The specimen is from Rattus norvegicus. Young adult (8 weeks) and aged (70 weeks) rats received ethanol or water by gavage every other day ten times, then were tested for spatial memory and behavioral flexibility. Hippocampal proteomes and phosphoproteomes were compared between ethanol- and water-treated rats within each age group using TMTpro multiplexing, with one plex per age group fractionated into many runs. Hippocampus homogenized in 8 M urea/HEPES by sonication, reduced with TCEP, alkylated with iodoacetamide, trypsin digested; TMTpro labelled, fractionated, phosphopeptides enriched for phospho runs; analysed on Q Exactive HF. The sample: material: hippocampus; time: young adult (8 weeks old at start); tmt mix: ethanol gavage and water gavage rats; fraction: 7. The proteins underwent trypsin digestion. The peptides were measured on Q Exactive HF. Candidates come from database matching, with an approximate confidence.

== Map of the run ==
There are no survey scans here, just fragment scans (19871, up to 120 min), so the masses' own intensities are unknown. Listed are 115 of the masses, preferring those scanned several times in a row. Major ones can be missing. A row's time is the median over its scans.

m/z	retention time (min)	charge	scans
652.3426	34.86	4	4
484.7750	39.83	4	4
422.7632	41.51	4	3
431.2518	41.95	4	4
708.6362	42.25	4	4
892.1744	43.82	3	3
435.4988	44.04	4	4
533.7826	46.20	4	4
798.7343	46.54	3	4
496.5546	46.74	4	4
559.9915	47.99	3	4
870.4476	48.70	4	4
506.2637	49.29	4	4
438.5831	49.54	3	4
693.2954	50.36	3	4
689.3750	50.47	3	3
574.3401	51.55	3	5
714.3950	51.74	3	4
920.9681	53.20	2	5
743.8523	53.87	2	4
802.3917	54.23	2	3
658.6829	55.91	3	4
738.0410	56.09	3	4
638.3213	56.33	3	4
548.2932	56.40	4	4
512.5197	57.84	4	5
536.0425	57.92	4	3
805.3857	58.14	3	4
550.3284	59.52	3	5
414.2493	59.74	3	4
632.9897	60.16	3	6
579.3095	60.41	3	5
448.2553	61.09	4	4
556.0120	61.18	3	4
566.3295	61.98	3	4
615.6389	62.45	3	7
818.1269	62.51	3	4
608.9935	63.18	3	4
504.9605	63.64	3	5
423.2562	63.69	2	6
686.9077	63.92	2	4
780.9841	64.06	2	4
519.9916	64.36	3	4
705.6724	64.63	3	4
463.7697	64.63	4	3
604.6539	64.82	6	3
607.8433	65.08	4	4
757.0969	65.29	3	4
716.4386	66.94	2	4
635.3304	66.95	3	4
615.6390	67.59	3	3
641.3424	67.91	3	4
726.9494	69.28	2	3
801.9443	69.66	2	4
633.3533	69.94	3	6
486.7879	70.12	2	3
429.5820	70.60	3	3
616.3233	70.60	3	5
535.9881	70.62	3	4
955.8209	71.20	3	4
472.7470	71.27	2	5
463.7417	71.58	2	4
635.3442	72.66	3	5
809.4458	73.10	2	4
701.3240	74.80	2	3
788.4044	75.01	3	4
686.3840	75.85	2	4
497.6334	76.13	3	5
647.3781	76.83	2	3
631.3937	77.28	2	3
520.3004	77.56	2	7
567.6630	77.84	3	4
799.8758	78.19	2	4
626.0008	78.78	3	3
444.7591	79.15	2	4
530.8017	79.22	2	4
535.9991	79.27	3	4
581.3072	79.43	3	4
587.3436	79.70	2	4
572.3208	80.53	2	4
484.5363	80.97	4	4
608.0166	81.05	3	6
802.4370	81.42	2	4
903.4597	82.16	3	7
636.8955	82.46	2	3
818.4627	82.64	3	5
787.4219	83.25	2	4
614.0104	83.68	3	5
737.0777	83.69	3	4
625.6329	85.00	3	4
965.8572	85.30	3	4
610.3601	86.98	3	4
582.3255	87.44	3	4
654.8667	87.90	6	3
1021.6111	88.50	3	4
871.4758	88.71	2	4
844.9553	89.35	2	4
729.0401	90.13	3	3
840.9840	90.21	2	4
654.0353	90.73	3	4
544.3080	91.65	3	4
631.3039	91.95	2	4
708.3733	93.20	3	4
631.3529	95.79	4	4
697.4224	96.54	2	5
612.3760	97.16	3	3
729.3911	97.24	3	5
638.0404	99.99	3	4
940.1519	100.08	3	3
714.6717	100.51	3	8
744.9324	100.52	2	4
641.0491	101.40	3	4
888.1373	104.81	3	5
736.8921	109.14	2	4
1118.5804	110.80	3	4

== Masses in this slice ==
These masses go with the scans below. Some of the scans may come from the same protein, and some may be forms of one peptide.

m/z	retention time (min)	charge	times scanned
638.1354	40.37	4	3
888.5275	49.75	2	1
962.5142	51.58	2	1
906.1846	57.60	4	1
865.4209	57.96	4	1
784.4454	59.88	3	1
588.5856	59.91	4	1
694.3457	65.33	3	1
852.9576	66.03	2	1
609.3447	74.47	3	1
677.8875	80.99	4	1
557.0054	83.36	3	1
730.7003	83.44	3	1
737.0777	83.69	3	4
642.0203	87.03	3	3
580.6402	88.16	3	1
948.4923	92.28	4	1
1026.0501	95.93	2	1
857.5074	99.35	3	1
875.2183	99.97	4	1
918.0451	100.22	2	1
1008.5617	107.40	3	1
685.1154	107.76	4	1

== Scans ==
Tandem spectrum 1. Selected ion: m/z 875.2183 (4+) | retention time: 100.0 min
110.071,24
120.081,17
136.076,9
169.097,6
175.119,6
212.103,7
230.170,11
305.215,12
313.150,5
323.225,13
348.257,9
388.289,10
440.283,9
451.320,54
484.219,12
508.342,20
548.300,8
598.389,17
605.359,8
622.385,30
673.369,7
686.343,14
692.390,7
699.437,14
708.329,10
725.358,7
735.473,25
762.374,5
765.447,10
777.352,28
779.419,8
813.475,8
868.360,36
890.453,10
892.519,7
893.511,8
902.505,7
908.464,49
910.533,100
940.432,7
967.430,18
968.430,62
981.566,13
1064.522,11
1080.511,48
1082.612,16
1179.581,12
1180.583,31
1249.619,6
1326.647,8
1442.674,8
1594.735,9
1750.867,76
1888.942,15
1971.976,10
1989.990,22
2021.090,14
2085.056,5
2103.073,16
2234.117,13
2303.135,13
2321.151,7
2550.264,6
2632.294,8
Assignments: no assignments
Hits: no confident match

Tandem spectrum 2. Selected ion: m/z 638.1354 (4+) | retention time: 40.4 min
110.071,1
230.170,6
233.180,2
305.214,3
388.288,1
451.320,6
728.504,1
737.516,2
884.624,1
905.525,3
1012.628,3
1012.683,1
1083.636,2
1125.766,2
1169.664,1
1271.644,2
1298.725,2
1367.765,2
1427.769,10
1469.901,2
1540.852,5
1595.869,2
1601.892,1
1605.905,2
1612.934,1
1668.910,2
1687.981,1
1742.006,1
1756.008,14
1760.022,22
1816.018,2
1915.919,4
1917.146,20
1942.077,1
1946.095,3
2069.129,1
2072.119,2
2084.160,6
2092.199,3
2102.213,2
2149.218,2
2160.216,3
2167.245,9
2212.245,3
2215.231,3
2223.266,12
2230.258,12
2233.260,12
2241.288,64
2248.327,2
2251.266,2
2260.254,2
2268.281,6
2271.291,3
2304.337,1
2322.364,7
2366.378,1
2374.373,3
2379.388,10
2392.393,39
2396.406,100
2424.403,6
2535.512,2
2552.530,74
Assignments: no assignments
Hits: none found

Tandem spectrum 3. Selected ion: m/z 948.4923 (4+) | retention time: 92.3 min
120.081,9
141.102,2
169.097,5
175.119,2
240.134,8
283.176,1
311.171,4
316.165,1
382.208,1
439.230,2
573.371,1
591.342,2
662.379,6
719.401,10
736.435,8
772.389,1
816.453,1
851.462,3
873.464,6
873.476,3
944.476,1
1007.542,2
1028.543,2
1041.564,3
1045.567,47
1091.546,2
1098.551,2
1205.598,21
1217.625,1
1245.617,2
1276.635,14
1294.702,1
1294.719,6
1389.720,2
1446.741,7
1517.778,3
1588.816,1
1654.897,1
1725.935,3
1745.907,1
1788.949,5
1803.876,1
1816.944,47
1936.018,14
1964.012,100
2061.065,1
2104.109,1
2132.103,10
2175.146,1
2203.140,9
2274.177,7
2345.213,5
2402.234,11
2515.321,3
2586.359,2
Assignments:
1964.012  b18
1045.567  y9
1816.944  b17
1205.598  y10
1936.018  a18
1276.635  y11
2402.234  b24
2132.103  b20
719.401  b6
120.081  imm F
2203.140  b21
736.435  y6
240.134  int PAA
1446.741  y13
2274.177  b22
662.379  b5
1294.719  b12
873.464  b16++
1788.949  a17
169.097  int PA
2345.213  b23
311.171  int PAAA
851.462  y7
1041.564  b10
1517.778  y14
873.476  b8
2515.321  b25
591.342  b4
141.102  int PA-CO
1389.720  y12
175.119  y1
439.230  int PAAAAG
1028.543  y9-NH3
2586.359  b26
2061.065  b19
382.208  int PAAAA
2104.109  a20
1588.816  y15
816.453  b7
573.371  y5
2175.146  a21
1745.907  b16
316.165  int AFP
Hits:
* (tmtpro)-GASAAGPGPAPRPPPC(cam)AFPAAAAGLAC(cam)PPDYSLVVR, 99%
Protein: Gap junction gamma-2 protein (Gjc2, Q80XF7)

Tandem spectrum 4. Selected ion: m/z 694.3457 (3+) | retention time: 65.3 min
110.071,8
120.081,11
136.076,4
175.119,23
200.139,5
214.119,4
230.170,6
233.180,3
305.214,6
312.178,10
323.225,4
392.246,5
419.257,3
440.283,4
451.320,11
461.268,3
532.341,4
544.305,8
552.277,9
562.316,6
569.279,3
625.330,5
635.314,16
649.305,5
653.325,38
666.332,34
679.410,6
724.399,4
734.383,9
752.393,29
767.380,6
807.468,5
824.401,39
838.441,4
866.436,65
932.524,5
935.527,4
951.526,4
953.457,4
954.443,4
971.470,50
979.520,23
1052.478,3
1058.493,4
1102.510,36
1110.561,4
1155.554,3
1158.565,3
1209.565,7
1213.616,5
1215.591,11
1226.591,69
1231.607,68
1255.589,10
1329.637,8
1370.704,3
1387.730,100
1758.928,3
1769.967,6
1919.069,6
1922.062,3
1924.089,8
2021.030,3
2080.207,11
Assignments:
866.436  b5
971.470  y8
824.401  y7
653.325  b3
1102.510  y9
666.332  y5
752.393  b4
979.520  b6
175.119  y1
635.314  b3-H2O
1215.591  y10
120.081  imm F
312.178  y2
552.277  b2
734.383  b4-H2O
110.071  imm H
1329.637  y11
305.214  whole tag
767.380  y6
649.305  y5-NH3
392.246  b1
625.330  a3
953.457  y8-H2O
954.443  y8-NH3
214.119  int VN
838.441  a5
1110.561  b7
724.399  a4
951.526  a6
569.279  y4
Hits:
* (tmtpro)-SC(cam)TVNIMFGTPQEHR, 99%
Protein: Nuclear receptor coactivator 5 (Ncoa5, A0A8I6AHM9)

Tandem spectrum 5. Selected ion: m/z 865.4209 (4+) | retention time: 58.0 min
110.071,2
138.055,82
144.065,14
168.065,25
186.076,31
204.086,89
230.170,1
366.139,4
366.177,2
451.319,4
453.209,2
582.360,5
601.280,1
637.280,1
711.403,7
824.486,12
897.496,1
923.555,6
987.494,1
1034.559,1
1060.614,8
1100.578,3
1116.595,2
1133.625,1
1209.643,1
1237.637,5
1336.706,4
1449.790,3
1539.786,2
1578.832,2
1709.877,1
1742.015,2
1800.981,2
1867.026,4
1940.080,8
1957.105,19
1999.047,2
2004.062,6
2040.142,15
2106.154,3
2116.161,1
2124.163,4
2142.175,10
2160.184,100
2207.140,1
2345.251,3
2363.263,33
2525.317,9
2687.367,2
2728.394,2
Assignments:
2160.184  Y1
204.086  ox HexNAc
138.055  ox HexNAc fragment
2363.263  Y2
186.076  ox HexNAc-H2O
168.065  ox HexNAc-2H2O
1957.105  Y0
144.065  ox HexNAc fragment
824.486  y4
2525.317  Y3
1060.614  y6
711.403  y3
923.555  y5
582.360  y2
451.319  y1
366.139  ox HexHexNAc
2687.367  Y4
110.071  imm H
1116.595  b7-NH3
1034.559  b6
1133.625  b7
897.496  b5
Hits:
* (tmtpro)-TN(HexNAc5Hex3)YTLHVIEMK(tmtpro), 90%
Protein: Glutamate receptor 1 (Gria1, P19490)

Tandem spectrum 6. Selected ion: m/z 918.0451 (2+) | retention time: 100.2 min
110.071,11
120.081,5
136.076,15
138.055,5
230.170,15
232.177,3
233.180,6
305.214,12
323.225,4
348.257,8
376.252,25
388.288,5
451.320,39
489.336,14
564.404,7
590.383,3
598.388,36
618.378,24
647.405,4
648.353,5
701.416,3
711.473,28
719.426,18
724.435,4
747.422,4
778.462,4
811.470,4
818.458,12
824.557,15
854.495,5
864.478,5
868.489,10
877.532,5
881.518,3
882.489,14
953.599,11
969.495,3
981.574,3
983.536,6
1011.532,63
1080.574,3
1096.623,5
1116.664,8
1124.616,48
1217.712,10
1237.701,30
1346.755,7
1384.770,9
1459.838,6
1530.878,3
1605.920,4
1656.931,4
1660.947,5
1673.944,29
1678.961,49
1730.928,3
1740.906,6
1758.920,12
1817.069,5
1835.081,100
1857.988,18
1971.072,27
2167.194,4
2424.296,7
Assignments:
1835.081  p
1011.532  b6
1124.616  b7
451.320  y1
598.388  y2
1237.701  b8
711.473  y3
376.252  b1
618.378  b3
719.426  b4
136.076  imm Y
824.557  y4
882.489  b5
489.336  b2
305.214  whole tag
953.599  y5
1217.712  y7
1384.770  b9
1116.664  y6
348.257  a1
1346.755  y8
1459.838  y9
983.536  a6
864.478  b5-H2O
854.495  a5
1096.623  a7
120.081  imm F
701.416  b4-H2O
590.383  a3
Hits:
* (tmtpro)-ALETYEIIFK(tmtpro), 99%
Protein: DOP1 leucine zipper like protein B (Dop1b, A0ABK0LFK5)

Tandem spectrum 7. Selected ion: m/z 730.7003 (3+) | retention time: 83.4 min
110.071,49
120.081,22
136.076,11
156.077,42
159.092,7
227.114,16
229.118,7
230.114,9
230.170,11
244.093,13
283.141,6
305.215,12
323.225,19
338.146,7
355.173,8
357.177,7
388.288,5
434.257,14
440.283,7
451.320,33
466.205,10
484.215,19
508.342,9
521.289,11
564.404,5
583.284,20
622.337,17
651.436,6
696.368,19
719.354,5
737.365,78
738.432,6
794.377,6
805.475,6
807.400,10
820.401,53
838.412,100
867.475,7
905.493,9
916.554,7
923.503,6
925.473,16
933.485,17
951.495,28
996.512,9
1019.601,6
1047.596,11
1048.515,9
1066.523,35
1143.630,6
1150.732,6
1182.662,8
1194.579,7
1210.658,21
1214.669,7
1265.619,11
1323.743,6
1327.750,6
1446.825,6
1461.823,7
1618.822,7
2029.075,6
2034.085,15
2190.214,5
Assignments:
838.412  b5
737.365  b4
820.401  b5-H2O
110.071  imm H
156.077  y1
1066.523  b7
951.495  b6
583.284  y5
484.215  y4
696.368  y6
622.337  b3
933.485  b6-H2O
227.114  y2
925.473  y8
434.257  b1
244.093  int DQ
305.215  whole tag
1265.619  b9
521.289  b2
807.400  y7-NH3
466.205  y4-H2O
996.512  y9
1048.515  b7-H2O
230.114  int TQ
355.173  y3
338.146  y3-NH3
1194.579  b8
357.177  int IDQ
229.118  int ID
283.141  y5-H2O++
923.503  a6
719.354  b4-H2O
Hits:
* (tmtpro)-ESTDTIDQATQLVEQAH, 99%
Protein: Laminin subunit alpha-4 (Lama4, F1LTF8)

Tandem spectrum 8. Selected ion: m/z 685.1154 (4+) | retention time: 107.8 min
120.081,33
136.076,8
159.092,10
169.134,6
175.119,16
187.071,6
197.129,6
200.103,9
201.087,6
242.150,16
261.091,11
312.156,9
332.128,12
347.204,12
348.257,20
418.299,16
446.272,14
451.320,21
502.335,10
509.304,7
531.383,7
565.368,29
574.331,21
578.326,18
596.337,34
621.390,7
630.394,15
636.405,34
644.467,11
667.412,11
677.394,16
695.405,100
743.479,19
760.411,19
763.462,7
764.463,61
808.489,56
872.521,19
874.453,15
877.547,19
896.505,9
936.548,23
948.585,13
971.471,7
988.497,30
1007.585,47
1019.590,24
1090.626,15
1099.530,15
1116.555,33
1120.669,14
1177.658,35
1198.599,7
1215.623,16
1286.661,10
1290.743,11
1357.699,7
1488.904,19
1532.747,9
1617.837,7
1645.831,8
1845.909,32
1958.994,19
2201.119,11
Assignments:
695.405  b4
808.489  b5
1007.585  b7
596.337  b3
1116.555  y9
120.081  imm F
988.497  y8
936.548  b6
574.331  y5
760.411  y6
578.326  b3-H2O
175.119  y1
1215.623  y10
677.394  b4-H2O
242.150  int LQ
874.453  y7
1099.530  y9-NH3
446.272  y4
1120.669  b8
332.128  int MEA
347.204  y3
261.091  int ME
667.412  a4
1286.661  y11
159.092  imm W
200.103  int QA
1357.699  y12
509.304  b2
971.471  y8-NH3
1198.599  y10-NH3
201.087  int EA
Hits:
* (tmtpro)-GFSVLQAIMEAAVQNNWQVTAR, 99%
Protein: Glutamate receptor 3 (Gria3, P19492)

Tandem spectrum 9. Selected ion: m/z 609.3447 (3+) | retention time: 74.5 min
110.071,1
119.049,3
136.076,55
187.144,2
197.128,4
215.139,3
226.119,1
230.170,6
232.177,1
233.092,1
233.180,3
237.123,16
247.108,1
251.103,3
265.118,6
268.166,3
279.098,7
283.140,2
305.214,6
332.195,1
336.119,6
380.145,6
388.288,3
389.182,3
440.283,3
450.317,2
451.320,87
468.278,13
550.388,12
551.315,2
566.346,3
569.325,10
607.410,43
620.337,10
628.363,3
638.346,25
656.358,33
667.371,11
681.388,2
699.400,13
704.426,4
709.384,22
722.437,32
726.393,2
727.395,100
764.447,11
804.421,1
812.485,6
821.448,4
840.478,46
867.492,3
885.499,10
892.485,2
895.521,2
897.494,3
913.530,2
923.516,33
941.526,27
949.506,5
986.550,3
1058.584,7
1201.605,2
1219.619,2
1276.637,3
Assignments:
727.395  b4
451.320  y1
136.076  imm Y
840.478  b5
607.410  y3
656.358  b3
923.516  b6-H2O
722.437  y4
941.526  b6
638.346  b3-H2O
709.384  b4-H2O
237.123  int TY-CO
468.278  b1
699.400  a4
550.388  y2
885.499  y5
569.325  b2
279.098  int YD
812.485  a5
305.214  whole tag
336.119  int YDG
380.145  int TYD
265.118  int TY
197.128  int LT-H2O
704.426  y4-H2O
986.550  y6
440.283  a1
215.139  int LT
628.363  a3
1276.637  b9
867.492  y5-H2O
251.103  int YD-CO
1201.605  b8-H2O
551.315  b2-H2O
187.144  int LT-CO
913.530  a6
1219.619  b8
247.108  int TY-H2O
Hits:
* (tmtpro)-YTSALTYDGVK(tmtpro), 99%
Protein: Glutamate receptor 1 (Gria1, P19490)

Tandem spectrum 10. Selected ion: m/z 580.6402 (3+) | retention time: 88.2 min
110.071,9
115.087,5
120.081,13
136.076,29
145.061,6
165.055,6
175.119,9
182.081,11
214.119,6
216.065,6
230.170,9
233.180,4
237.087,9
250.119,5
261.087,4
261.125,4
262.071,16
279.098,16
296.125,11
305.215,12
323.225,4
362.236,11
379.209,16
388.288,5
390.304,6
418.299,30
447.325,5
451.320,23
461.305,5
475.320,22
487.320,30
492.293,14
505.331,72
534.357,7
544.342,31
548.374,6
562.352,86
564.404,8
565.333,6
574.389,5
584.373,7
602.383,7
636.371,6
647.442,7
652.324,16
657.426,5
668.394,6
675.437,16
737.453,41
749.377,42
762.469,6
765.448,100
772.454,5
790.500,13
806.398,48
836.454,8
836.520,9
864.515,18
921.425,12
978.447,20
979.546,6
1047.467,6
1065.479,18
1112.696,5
Assignments:
562.352  b3
806.398  y7
749.377  y6
544.342  b3-H2O
475.320  b2
978.447  y9
1065.479  y10
379.209  y3
675.437  b4
652.324  y5
492.293  y4
120.081  imm F
305.215  whole tag
921.425  y8
362.236  b1
175.119  y1
647.442  a4
534.357  a3
1047.467  y10-H2O
762.469  b5
447.325  a2
657.426  b4-H2O
Hits:
* (tmtpro)-GLSISGN(deam)GPC(cam)LGFR, 99%
Protein: Long-chain-fatty-acid--CoA ligase 6 (Acsl6, P33124)

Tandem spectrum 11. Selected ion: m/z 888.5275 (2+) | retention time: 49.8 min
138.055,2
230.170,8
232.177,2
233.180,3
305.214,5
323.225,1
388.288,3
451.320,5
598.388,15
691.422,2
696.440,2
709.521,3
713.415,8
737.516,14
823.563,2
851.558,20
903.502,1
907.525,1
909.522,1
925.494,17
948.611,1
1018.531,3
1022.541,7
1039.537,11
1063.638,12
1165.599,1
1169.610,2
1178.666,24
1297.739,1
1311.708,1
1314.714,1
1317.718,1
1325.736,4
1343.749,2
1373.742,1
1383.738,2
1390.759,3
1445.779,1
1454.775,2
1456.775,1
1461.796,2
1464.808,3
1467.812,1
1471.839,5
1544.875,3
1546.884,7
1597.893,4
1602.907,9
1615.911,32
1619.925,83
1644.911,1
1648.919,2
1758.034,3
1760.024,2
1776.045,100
Assignments:
1776.045  p
1178.666  b5
851.558  b2
925.494  y5
598.388  y2
737.516  b1
1063.638  b4
1039.537  y6
713.415  y3
451.320  y1
305.214  whole tag
1325.736  b6
709.521  a1
823.563  a2
1297.739  a6
948.611  b3
Hits:
* (tmtpro)-K(tmtpro)NPDDFK(tmtpro), 99%
Protein: AP-2 complex subunit alpha (Ap2a1, A0A8I6A4J2)

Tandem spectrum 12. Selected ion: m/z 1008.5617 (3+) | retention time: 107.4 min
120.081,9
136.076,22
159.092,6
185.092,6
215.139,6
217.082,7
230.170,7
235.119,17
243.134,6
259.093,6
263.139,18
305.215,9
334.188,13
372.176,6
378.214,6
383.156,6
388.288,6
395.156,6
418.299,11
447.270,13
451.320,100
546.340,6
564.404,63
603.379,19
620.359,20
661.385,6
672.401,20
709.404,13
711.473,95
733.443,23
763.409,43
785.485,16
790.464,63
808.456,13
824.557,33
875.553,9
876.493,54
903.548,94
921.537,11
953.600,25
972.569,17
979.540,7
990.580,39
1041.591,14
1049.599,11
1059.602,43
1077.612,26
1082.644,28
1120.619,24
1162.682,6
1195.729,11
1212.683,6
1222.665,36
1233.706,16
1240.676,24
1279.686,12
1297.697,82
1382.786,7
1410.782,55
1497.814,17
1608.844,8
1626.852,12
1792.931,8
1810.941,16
Assignments:
451.320  y1
711.473  y3
903.548  b6
1297.697  b10
564.404  y2
790.464  b5
1410.782  b11
1059.602  b8-H2O
990.580  b7
1222.665  b9-H2O
824.557  y4
1082.644  y6
1077.612  b8
953.600  y5
1240.676  b9
733.443  b4
136.076  imm Y
620.359  b3
1497.814  b12
972.569  b7-H2O
1810.941  b15-H2O
1279.686  b10-H2O
1626.852  b13
418.299  b1
1195.729  y7
875.553  a6
305.215  whole tag
120.081  imm F
1608.844  b13-H2O
1382.786  a11
217.082  int SE
243.134  int LE
395.156  int SSYG
1212.683  a9
372.176  int LEE
215.139  int TL
259.093  int EE
Hits:
* (tmtpro)-LSDLGISSYGISETTLEEIFLK(tmtpro), 99%
Protein: P-type phospholipid transporter (Abca1, A0A8I5ZLK5)

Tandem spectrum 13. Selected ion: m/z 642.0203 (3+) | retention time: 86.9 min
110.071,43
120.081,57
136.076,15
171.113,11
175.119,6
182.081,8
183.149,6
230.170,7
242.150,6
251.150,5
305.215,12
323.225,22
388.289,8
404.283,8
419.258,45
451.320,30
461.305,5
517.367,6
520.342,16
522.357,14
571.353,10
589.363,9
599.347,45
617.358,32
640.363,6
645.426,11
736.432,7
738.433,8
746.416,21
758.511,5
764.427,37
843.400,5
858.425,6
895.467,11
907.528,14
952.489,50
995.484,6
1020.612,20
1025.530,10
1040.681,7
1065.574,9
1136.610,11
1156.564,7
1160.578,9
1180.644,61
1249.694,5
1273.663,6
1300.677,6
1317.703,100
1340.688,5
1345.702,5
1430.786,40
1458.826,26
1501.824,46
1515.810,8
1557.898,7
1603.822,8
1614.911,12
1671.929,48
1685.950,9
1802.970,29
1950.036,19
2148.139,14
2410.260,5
Assignments:
1458.826  b10
136.076  imm Y
305.215  whole tag
645.426  b3
1685.950  b12
182.081  y1
404.283  b1
1557.898  b11
517.367  b2
758.511  b4
Hits:
* (tmtpro)-VLQIVTNRDDVQGY, 65%
Protein: AP-2 complex subunit alpha (Ap2a1, A0A8I6A4J2), if the peptide is right

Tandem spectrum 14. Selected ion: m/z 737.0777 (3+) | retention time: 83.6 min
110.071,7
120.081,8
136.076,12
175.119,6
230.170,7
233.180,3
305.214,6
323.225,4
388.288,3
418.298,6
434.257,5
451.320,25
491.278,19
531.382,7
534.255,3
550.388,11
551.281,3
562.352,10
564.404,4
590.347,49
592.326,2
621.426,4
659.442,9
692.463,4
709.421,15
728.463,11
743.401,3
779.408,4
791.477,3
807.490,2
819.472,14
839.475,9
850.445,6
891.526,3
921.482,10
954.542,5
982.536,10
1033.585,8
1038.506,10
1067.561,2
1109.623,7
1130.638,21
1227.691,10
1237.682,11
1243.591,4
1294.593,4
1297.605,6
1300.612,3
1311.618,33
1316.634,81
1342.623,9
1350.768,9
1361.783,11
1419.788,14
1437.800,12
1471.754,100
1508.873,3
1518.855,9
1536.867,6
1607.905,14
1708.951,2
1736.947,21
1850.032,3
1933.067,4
Assignments:
451.320  y1
1130.638  y8
819.472  b4
136.076  imm Y
550.388  y2
1227.691  y9
982.536  b5
659.442  b3
1033.585  y7
531.382  b2
418.298  b1
305.214  whole tag
954.542  a5
621.426  y3
692.463  y4
791.477  a4
807.490  y5
Hits:
* (tmtpro)-LLQC(cam)YPPPEDAAVK(tmtpro), 99%
Protein: AP-2 complex subunit alpha (Ap2a1, A0A8I6A4J2)

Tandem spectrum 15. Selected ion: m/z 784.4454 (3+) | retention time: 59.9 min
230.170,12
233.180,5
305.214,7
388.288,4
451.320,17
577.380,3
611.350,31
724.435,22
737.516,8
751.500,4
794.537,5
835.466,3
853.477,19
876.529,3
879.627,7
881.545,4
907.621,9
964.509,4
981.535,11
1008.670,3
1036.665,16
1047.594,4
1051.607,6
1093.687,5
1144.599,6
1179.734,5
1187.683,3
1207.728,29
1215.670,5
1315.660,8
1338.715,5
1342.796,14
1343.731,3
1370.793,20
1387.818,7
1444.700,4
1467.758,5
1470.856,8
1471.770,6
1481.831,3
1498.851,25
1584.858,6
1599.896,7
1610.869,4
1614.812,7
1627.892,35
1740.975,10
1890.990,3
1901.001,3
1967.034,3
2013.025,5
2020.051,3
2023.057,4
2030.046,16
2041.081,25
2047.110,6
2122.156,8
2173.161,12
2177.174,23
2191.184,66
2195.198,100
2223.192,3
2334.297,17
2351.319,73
Assignments:
2351.319  p
1627.892  b9
611.350  y2
1207.728  b6
1498.851  b8
724.435  y3
1370.793  b7
853.477  y4
451.320  y1
1036.665  b4
1342.796  a7
981.535  y5
1740.975  b10
907.621  b3
737.516  b1
1315.660  y8
1470.856  a8
305.214  whole tag
879.627  a3
1599.896  a9
1614.812  y11
1144.599  y6
1179.734  a6
794.537  b2
1093.687  b5
964.509  y5-NH3
1444.700  y9
1610.869  b9-NH3
1008.670  a4
1901.001  b11
835.466  y4-H2O
1481.831  b8-NH3
Hits:
* (tmtpro)-K(tmtpro)GIEGNYQELC(cam)K(tmtpro), 99%
Protein: Long-chain-fatty-acid--CoA ligase 6 (Acsl6, P33124)

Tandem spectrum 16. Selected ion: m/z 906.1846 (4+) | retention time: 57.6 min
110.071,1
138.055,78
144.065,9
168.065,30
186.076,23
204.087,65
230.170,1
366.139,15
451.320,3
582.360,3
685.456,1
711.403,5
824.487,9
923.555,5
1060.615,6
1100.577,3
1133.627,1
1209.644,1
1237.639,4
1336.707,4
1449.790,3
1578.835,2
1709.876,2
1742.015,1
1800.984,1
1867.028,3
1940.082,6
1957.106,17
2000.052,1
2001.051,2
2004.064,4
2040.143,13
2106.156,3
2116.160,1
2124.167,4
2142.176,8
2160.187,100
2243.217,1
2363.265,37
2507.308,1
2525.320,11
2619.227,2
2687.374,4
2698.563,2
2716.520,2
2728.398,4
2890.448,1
Assignments:
2160.187  Y1
138.055  ox HexNAc fragment
204.087  ox HexNAc
2363.265  Y2
168.065  ox HexNAc-2H2O
186.076  ox HexNAc-H2O
1957.106  Y0
366.139  ox HexHexNAc
2525.320  Y3
144.065  ox HexNAc fragment
824.487  y4
1060.615  y6
923.555  y5
711.403  y3
2687.374  Y4
582.360  y2
451.320  y1
110.071  imm H
1133.627  b7
Hits:
* (tmtpro)-TN(HexNAc5Hex4)YTLHVIEMK(tmtpro) isolated at M+1, 90%
Protein: Glutamate receptor 1 (Gria1, P19490)

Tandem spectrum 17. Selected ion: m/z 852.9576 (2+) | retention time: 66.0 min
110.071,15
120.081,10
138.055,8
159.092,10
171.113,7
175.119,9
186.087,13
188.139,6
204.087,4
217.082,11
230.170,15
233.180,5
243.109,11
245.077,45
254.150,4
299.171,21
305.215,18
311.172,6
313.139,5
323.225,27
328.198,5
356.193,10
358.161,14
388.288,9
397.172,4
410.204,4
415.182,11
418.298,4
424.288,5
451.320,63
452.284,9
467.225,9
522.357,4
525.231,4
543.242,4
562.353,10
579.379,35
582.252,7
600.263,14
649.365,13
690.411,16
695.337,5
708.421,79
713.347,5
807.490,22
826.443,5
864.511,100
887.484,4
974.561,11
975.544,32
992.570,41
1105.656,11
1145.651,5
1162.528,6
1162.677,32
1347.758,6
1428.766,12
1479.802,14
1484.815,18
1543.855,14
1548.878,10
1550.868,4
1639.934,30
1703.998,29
Assignments:
864.511  y5
708.421  y3
451.320  y1
245.077  b2
992.570  y6
579.379  y2
1162.677  y8
975.544  y6-NH3
807.490  y4
299.171  int LGQ
305.215  whole tag
690.411  y3-H2O
600.263  b6
358.161  b3
186.087  int GQ
243.109  int GQG
974.561  y6-H2O
217.082  a2
1105.656  y7
415.182  b4
356.193  int LGQG
562.353  y2-NH3
171.113  int LG
582.252  b6-H2O
1347.758  y10
695.337  b7-H2O
713.347  b7
1145.651  y8-NH3
397.172  b4-H2O
543.242  b5
525.231  b5-H2O
Hits:
* DELGQGLQGVEQK(tmtpro), 99%
Protein: Cytoskeleton-associated protein 4 (Ckap4, D3ZH41)

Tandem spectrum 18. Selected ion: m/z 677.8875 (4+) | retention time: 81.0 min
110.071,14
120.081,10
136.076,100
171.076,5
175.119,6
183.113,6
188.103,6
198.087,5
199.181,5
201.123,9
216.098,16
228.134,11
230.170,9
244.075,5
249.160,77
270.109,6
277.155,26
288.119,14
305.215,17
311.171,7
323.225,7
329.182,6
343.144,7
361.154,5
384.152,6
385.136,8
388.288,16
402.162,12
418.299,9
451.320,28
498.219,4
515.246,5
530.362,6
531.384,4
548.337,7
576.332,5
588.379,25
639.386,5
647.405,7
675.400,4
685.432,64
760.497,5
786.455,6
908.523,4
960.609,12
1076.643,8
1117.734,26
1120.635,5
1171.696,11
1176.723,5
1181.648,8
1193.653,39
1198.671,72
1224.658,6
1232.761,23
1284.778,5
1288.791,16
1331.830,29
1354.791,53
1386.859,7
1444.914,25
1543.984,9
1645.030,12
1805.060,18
Assignments:
136.076  imm Y
249.160  a2
685.432  y3
1331.830  y6
451.320  y1
1117.734  y4
277.155  b2
588.379  y2
1444.914  y7
1232.761  y5
1805.060  y10
305.215  whole tag
216.098  int NT
110.071  imm H
288.119  int TAD
1645.030  y9
402.162  int NTAD
228.134  int IN
1543.984  y8
201.123  int TV
548.337  int DK(tmtpro)
311.171  int INT-H2O
647.405  int VDK(tmtpro)
343.144  int C(cam)TV-H2O
270.109  int TAD-H2O
329.182  int INT
530.362  int K(tmtpro)P
183.113  int TV-H2O
188.103  int NT-CO
361.154  int C(cam)TV
198.087  int NT-H2O
Hits:
* YIINTADIC(cam)TVIVDK(tmtpro)PHK(tmtpro), 99%
Protein: Long-chain-fatty-acid--CoA ligase 6 (Acsl6, P33124)

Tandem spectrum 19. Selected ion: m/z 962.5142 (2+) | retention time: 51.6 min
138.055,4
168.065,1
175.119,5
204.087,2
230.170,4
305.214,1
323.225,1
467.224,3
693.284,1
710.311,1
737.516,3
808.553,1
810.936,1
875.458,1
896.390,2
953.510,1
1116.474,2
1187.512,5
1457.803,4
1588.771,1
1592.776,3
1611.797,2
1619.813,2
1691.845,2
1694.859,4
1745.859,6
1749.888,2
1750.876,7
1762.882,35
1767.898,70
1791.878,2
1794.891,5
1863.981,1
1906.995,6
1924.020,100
Assignments:
1924.020  p
1187.512  y9
175.119  y1
1457.803  b7
737.516  b1
467.224  y3
1116.474  y8
896.390  y6
875.458  b9++
810.936  b8++
808.553  b2
305.214  whole tag
710.311  y5
953.510  p-H2O++
693.284  y5-NH3
Hits:
* (tmtpro)-K(tmtpro)AGYWNEYER, 90%
Protein: Glutamate receptor 3 (Gria3, P19492)

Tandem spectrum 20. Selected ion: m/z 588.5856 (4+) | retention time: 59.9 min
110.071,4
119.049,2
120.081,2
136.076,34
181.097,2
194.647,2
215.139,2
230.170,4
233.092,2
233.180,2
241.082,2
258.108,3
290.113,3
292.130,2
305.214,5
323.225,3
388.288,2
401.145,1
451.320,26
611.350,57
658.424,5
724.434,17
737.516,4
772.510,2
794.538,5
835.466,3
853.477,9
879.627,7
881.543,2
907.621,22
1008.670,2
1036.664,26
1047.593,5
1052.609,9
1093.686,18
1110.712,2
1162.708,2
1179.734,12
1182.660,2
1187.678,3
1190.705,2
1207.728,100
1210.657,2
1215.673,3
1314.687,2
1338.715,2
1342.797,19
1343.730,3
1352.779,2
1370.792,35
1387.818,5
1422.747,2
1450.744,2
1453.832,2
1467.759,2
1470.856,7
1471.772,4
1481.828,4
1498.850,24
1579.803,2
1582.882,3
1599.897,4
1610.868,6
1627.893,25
Same neutral mass as scan 15, at another charge and at about the same time. Recurring here: scan 15's b6, b7, b8, b9, y1, y2, y3 and y4.
Assignments:
1207.728  b6
611.350  y2
1370.792  b7
136.076  imm Y
1036.664  b4
451.320  y1
1627.893  b9
1498.850  b8
907.621  b3
1342.797  a7
1093.686  b5
724.434  y3
1179.734  a6
853.477  y4
879.627  a3
1470.856  a8
1610.868  b9-NH3
794.538  b2
305.214  whole tag
1599.897  a9
1481.828  b8-NH3
737.516  b1
258.108  int QE
835.466  y4-H2O
292.130  int YQ
1352.779  b7-H2O
1008.670  a4
1190.705  b6-NH3
Hits:
* (tmtpro)-K(tmtpro)GIEGNYQELC(cam)K(tmtpro), 99%
Protein: Long-chain-fatty-acid--CoA ligase 6 (Acsl6, P33124)

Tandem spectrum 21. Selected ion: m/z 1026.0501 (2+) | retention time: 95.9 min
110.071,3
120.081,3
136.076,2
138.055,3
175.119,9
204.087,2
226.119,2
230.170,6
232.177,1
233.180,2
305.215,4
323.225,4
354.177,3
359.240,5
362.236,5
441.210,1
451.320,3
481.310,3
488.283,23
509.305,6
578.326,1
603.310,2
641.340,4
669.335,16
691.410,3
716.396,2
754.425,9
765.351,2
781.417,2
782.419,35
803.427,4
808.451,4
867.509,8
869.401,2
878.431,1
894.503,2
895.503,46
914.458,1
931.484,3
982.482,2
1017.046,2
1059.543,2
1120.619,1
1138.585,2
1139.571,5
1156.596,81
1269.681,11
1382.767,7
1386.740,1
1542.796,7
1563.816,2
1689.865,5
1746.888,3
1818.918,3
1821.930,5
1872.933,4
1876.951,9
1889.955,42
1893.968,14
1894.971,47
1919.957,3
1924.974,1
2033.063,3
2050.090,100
Assignments:
1156.596  y10
895.503  b5
782.419  b4
488.283  y4
669.335  b3
1269.681  y11
754.425  a4
175.119  y1
867.509  a5
1542.796  y13
1382.767  y12
509.305  b2
359.240  y3
362.236  b1
1139.571  y10-NH3
1689.865  y14
803.427  y7
305.215  whole tag
641.340  a3
120.081  imm F
931.484  y8
354.177  int PQQ
481.310  a2
603.310  y5
226.119  int PQ
1017.046  p-H2O++
1563.816  b11
1059.543  y9
1138.585  y10-H2O
716.396  y6
914.458  y8-NH3
1120.619  b7
441.210  int PQQS
Hits:
* (tmtpro)-GFC(cam)LIPQQSIN(deam)EAIR, 99%
Protein: Glutamate receptor 1 (Gria1, P19490)

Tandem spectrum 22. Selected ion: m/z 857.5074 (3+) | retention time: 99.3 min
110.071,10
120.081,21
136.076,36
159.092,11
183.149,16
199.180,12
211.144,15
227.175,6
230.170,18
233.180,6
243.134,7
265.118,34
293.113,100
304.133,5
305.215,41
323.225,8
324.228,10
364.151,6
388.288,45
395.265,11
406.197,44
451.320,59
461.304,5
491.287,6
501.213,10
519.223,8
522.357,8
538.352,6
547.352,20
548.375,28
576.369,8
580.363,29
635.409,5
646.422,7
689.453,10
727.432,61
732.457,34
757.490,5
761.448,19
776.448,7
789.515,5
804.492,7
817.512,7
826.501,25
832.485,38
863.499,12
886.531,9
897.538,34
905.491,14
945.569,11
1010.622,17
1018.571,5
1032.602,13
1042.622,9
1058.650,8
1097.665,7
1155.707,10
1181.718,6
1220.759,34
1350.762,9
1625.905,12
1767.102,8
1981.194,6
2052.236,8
Assignments:
293.113  b2
727.432  y3
451.320  y1
406.197  b3
305.215  whole tag
136.076  imm Y
265.118  a2
1220.759  y8
897.538  y5
580.363  y2
826.501  y4
120.081  imm F
547.352  int NK(tmtpro)
761.448  int DVNK(tmtpro)
1010.622  y6
183.149  int PI-CO
211.144  int PI
199.180  int LI-CO
395.265  int PIIA
324.228  int PII
1350.762  b9
1767.102  y10
2052.236  y13
646.422  int VNK(tmtpro)
243.134  int EL
227.175  int LI
1981.194  y12
757.490  int NK(tmtpro)PI
Hits:
* YELIADVNK(tmtpro)PIIAVFEK(tmtpro), 99%
Protein: Dedicator of cytokinesis 10 (Dock10, A0ABK0KZN9)

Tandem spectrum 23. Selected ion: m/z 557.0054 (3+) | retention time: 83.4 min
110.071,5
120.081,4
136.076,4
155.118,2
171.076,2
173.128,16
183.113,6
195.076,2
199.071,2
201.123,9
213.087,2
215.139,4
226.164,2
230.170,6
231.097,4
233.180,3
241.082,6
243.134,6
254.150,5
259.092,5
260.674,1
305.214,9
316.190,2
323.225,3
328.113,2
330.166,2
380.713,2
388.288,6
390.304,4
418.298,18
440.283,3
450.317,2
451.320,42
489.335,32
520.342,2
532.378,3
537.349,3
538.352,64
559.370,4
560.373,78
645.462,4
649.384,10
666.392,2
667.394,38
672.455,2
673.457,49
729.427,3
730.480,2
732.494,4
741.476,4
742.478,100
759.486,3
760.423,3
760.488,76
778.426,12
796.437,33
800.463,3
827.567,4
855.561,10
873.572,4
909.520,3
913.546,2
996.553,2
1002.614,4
Assignments:
742.478  b5-H2O
560.373  b3
760.488  b5
538.352  y2
673.457  b4
451.320  y1
667.394  y3
796.437  y4
489.335  b2
418.298  b1
173.128  int LS-CO
778.426  y4-H2O
649.384  y3-H2O
855.561  b6-H2O
201.123  int LS
305.214  whole tag
183.113  int LS-H2O
243.134  int IE
241.082  int EE-H2O
259.092  int EE
390.304  a1
732.494  a5
645.462  a4
215.139  int IE-CO
1002.614  b7
231.097  int EE-CO
873.572  b6
532.378  a3
909.520  y5
520.342  y2-H2O
330.166  int SIE
996.553  y6
226.164  y1++
260.674  y2-H2O++
Hits:
* (tmtpro)-LAALSIEESK(tmtpro), 99%
Protein: Laminin subunit alpha-4 (Lama4, F1LTF8)

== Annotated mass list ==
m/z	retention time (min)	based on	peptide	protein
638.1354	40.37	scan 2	unassigned	-
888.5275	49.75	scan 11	(tmtpro)-K(tmtpro)NPDDFK(tmtpro)	Ap2a1
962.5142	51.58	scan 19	(tmtpro)-K(tmtpro)AGYWNEYER	Gria3
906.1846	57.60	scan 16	(tmtpro)-TN(HexNAc5Hex4)YTLHVIEMK(tmtpro) isolated at M+1	Gria1
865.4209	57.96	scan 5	(tmtpro)-TN(HexNAc5Hex3)YTLHVIEMK(tmtpro)	Gria1
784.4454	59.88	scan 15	(tmtpro)-K(tmtpro)GIEGNYQELC(cam)K(tmtpro)	Acsl6
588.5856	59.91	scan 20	(tmtpro)-K(tmtpro)GIEGNYQELC(cam)K(tmtpro)	Acsl6
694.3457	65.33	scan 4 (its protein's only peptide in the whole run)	(tmtpro)-SC(cam)TVNIMFGTPQEHR	Ncoa5 (rests on one peptide)
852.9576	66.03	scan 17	DELGQGLQGVEQK(tmtpro)	Ckap4
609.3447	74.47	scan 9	(tmtpro)-YTSALTYDGVK(tmtpro)	Gria1
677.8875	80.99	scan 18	YIINTADIC(cam)TVIVDK(tmtpro)PHK(tmtpro)	Acsl6
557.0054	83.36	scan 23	(tmtpro)-LAALSIEESK(tmtpro)	Lama4
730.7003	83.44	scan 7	(tmtpro)-ESTDTIDQATQLVEQAH	Lama4
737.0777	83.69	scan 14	(tmtpro)-LLQC(cam)YPPPEDAAVK(tmtpro)	Ap2a1
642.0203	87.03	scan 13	(tmtpro)-VLQIVTNRDDVQGY (uncertain)	Ap2a1, if the peptide is right
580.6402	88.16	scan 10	(tmtpro)-GLSISGN(deam)GPC(cam)LGFR	Acsl6
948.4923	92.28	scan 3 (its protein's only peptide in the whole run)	(tmtpro)-GASAAGPGPAPRPPPC(cam)AFPAAAAGLAC(cam)PPDYSLVVR	Gjc2 (rests on one peptide)
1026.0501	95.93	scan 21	(tmtpro)-GFC(cam)LIPQQSIN(deam)EAIR	Gria1
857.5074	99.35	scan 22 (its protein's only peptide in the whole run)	YELIADVNK(tmtpro)PIIAVFEK(tmtpro)	Dock10 (rests on one peptide)
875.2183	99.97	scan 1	unassigned	-
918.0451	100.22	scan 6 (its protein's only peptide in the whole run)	(tmtpro)-ALETYEIIFK(tmtpro)	Dop1b (rests on one peptide)
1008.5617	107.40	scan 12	(tmtpro)-LSDLGISSYGISETTLEEIFLK(tmtpro)	Abca1
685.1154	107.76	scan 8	(tmtpro)-GFSVLQAIMEAAVQNNWQVTAR	Gria3

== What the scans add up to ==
- Scans 5, 9, 16 and 21: 3 peptides of Glutamate receptor 1 (Gria1, P19490). These scans cover residues 288-298, 362-372 and 841-855 of its 907 residues.
- Scans 7 and 23: 2 peptides of Laminin subunit alpha-4 (Lama4, F1LTF8). These scans cover residues 279-288 and 366-382 of its 1817 residues.
- Scans 8 and 19: 2 peptides of Glutamate receptor 3 (Gria3, P19492). These scans cover residues 164-185 and 389-398 of its 888 residues.
- Scans 10, 15, 18 and 20: 3 peptides of Long-chain-fatty-acid--CoA ligase 6 (Acsl6, P33124). These scans cover residues 99-112, 188-205 and 615-626 of its 697 residues.
- Scans 11 and 14: 2 peptides of AP-2 complex subunit alpha (Ap2a1, A0A8I6A4J2). These scans cover residues 252-258 and 299-312 of its 1017 residues. Scan 13 may belong here too.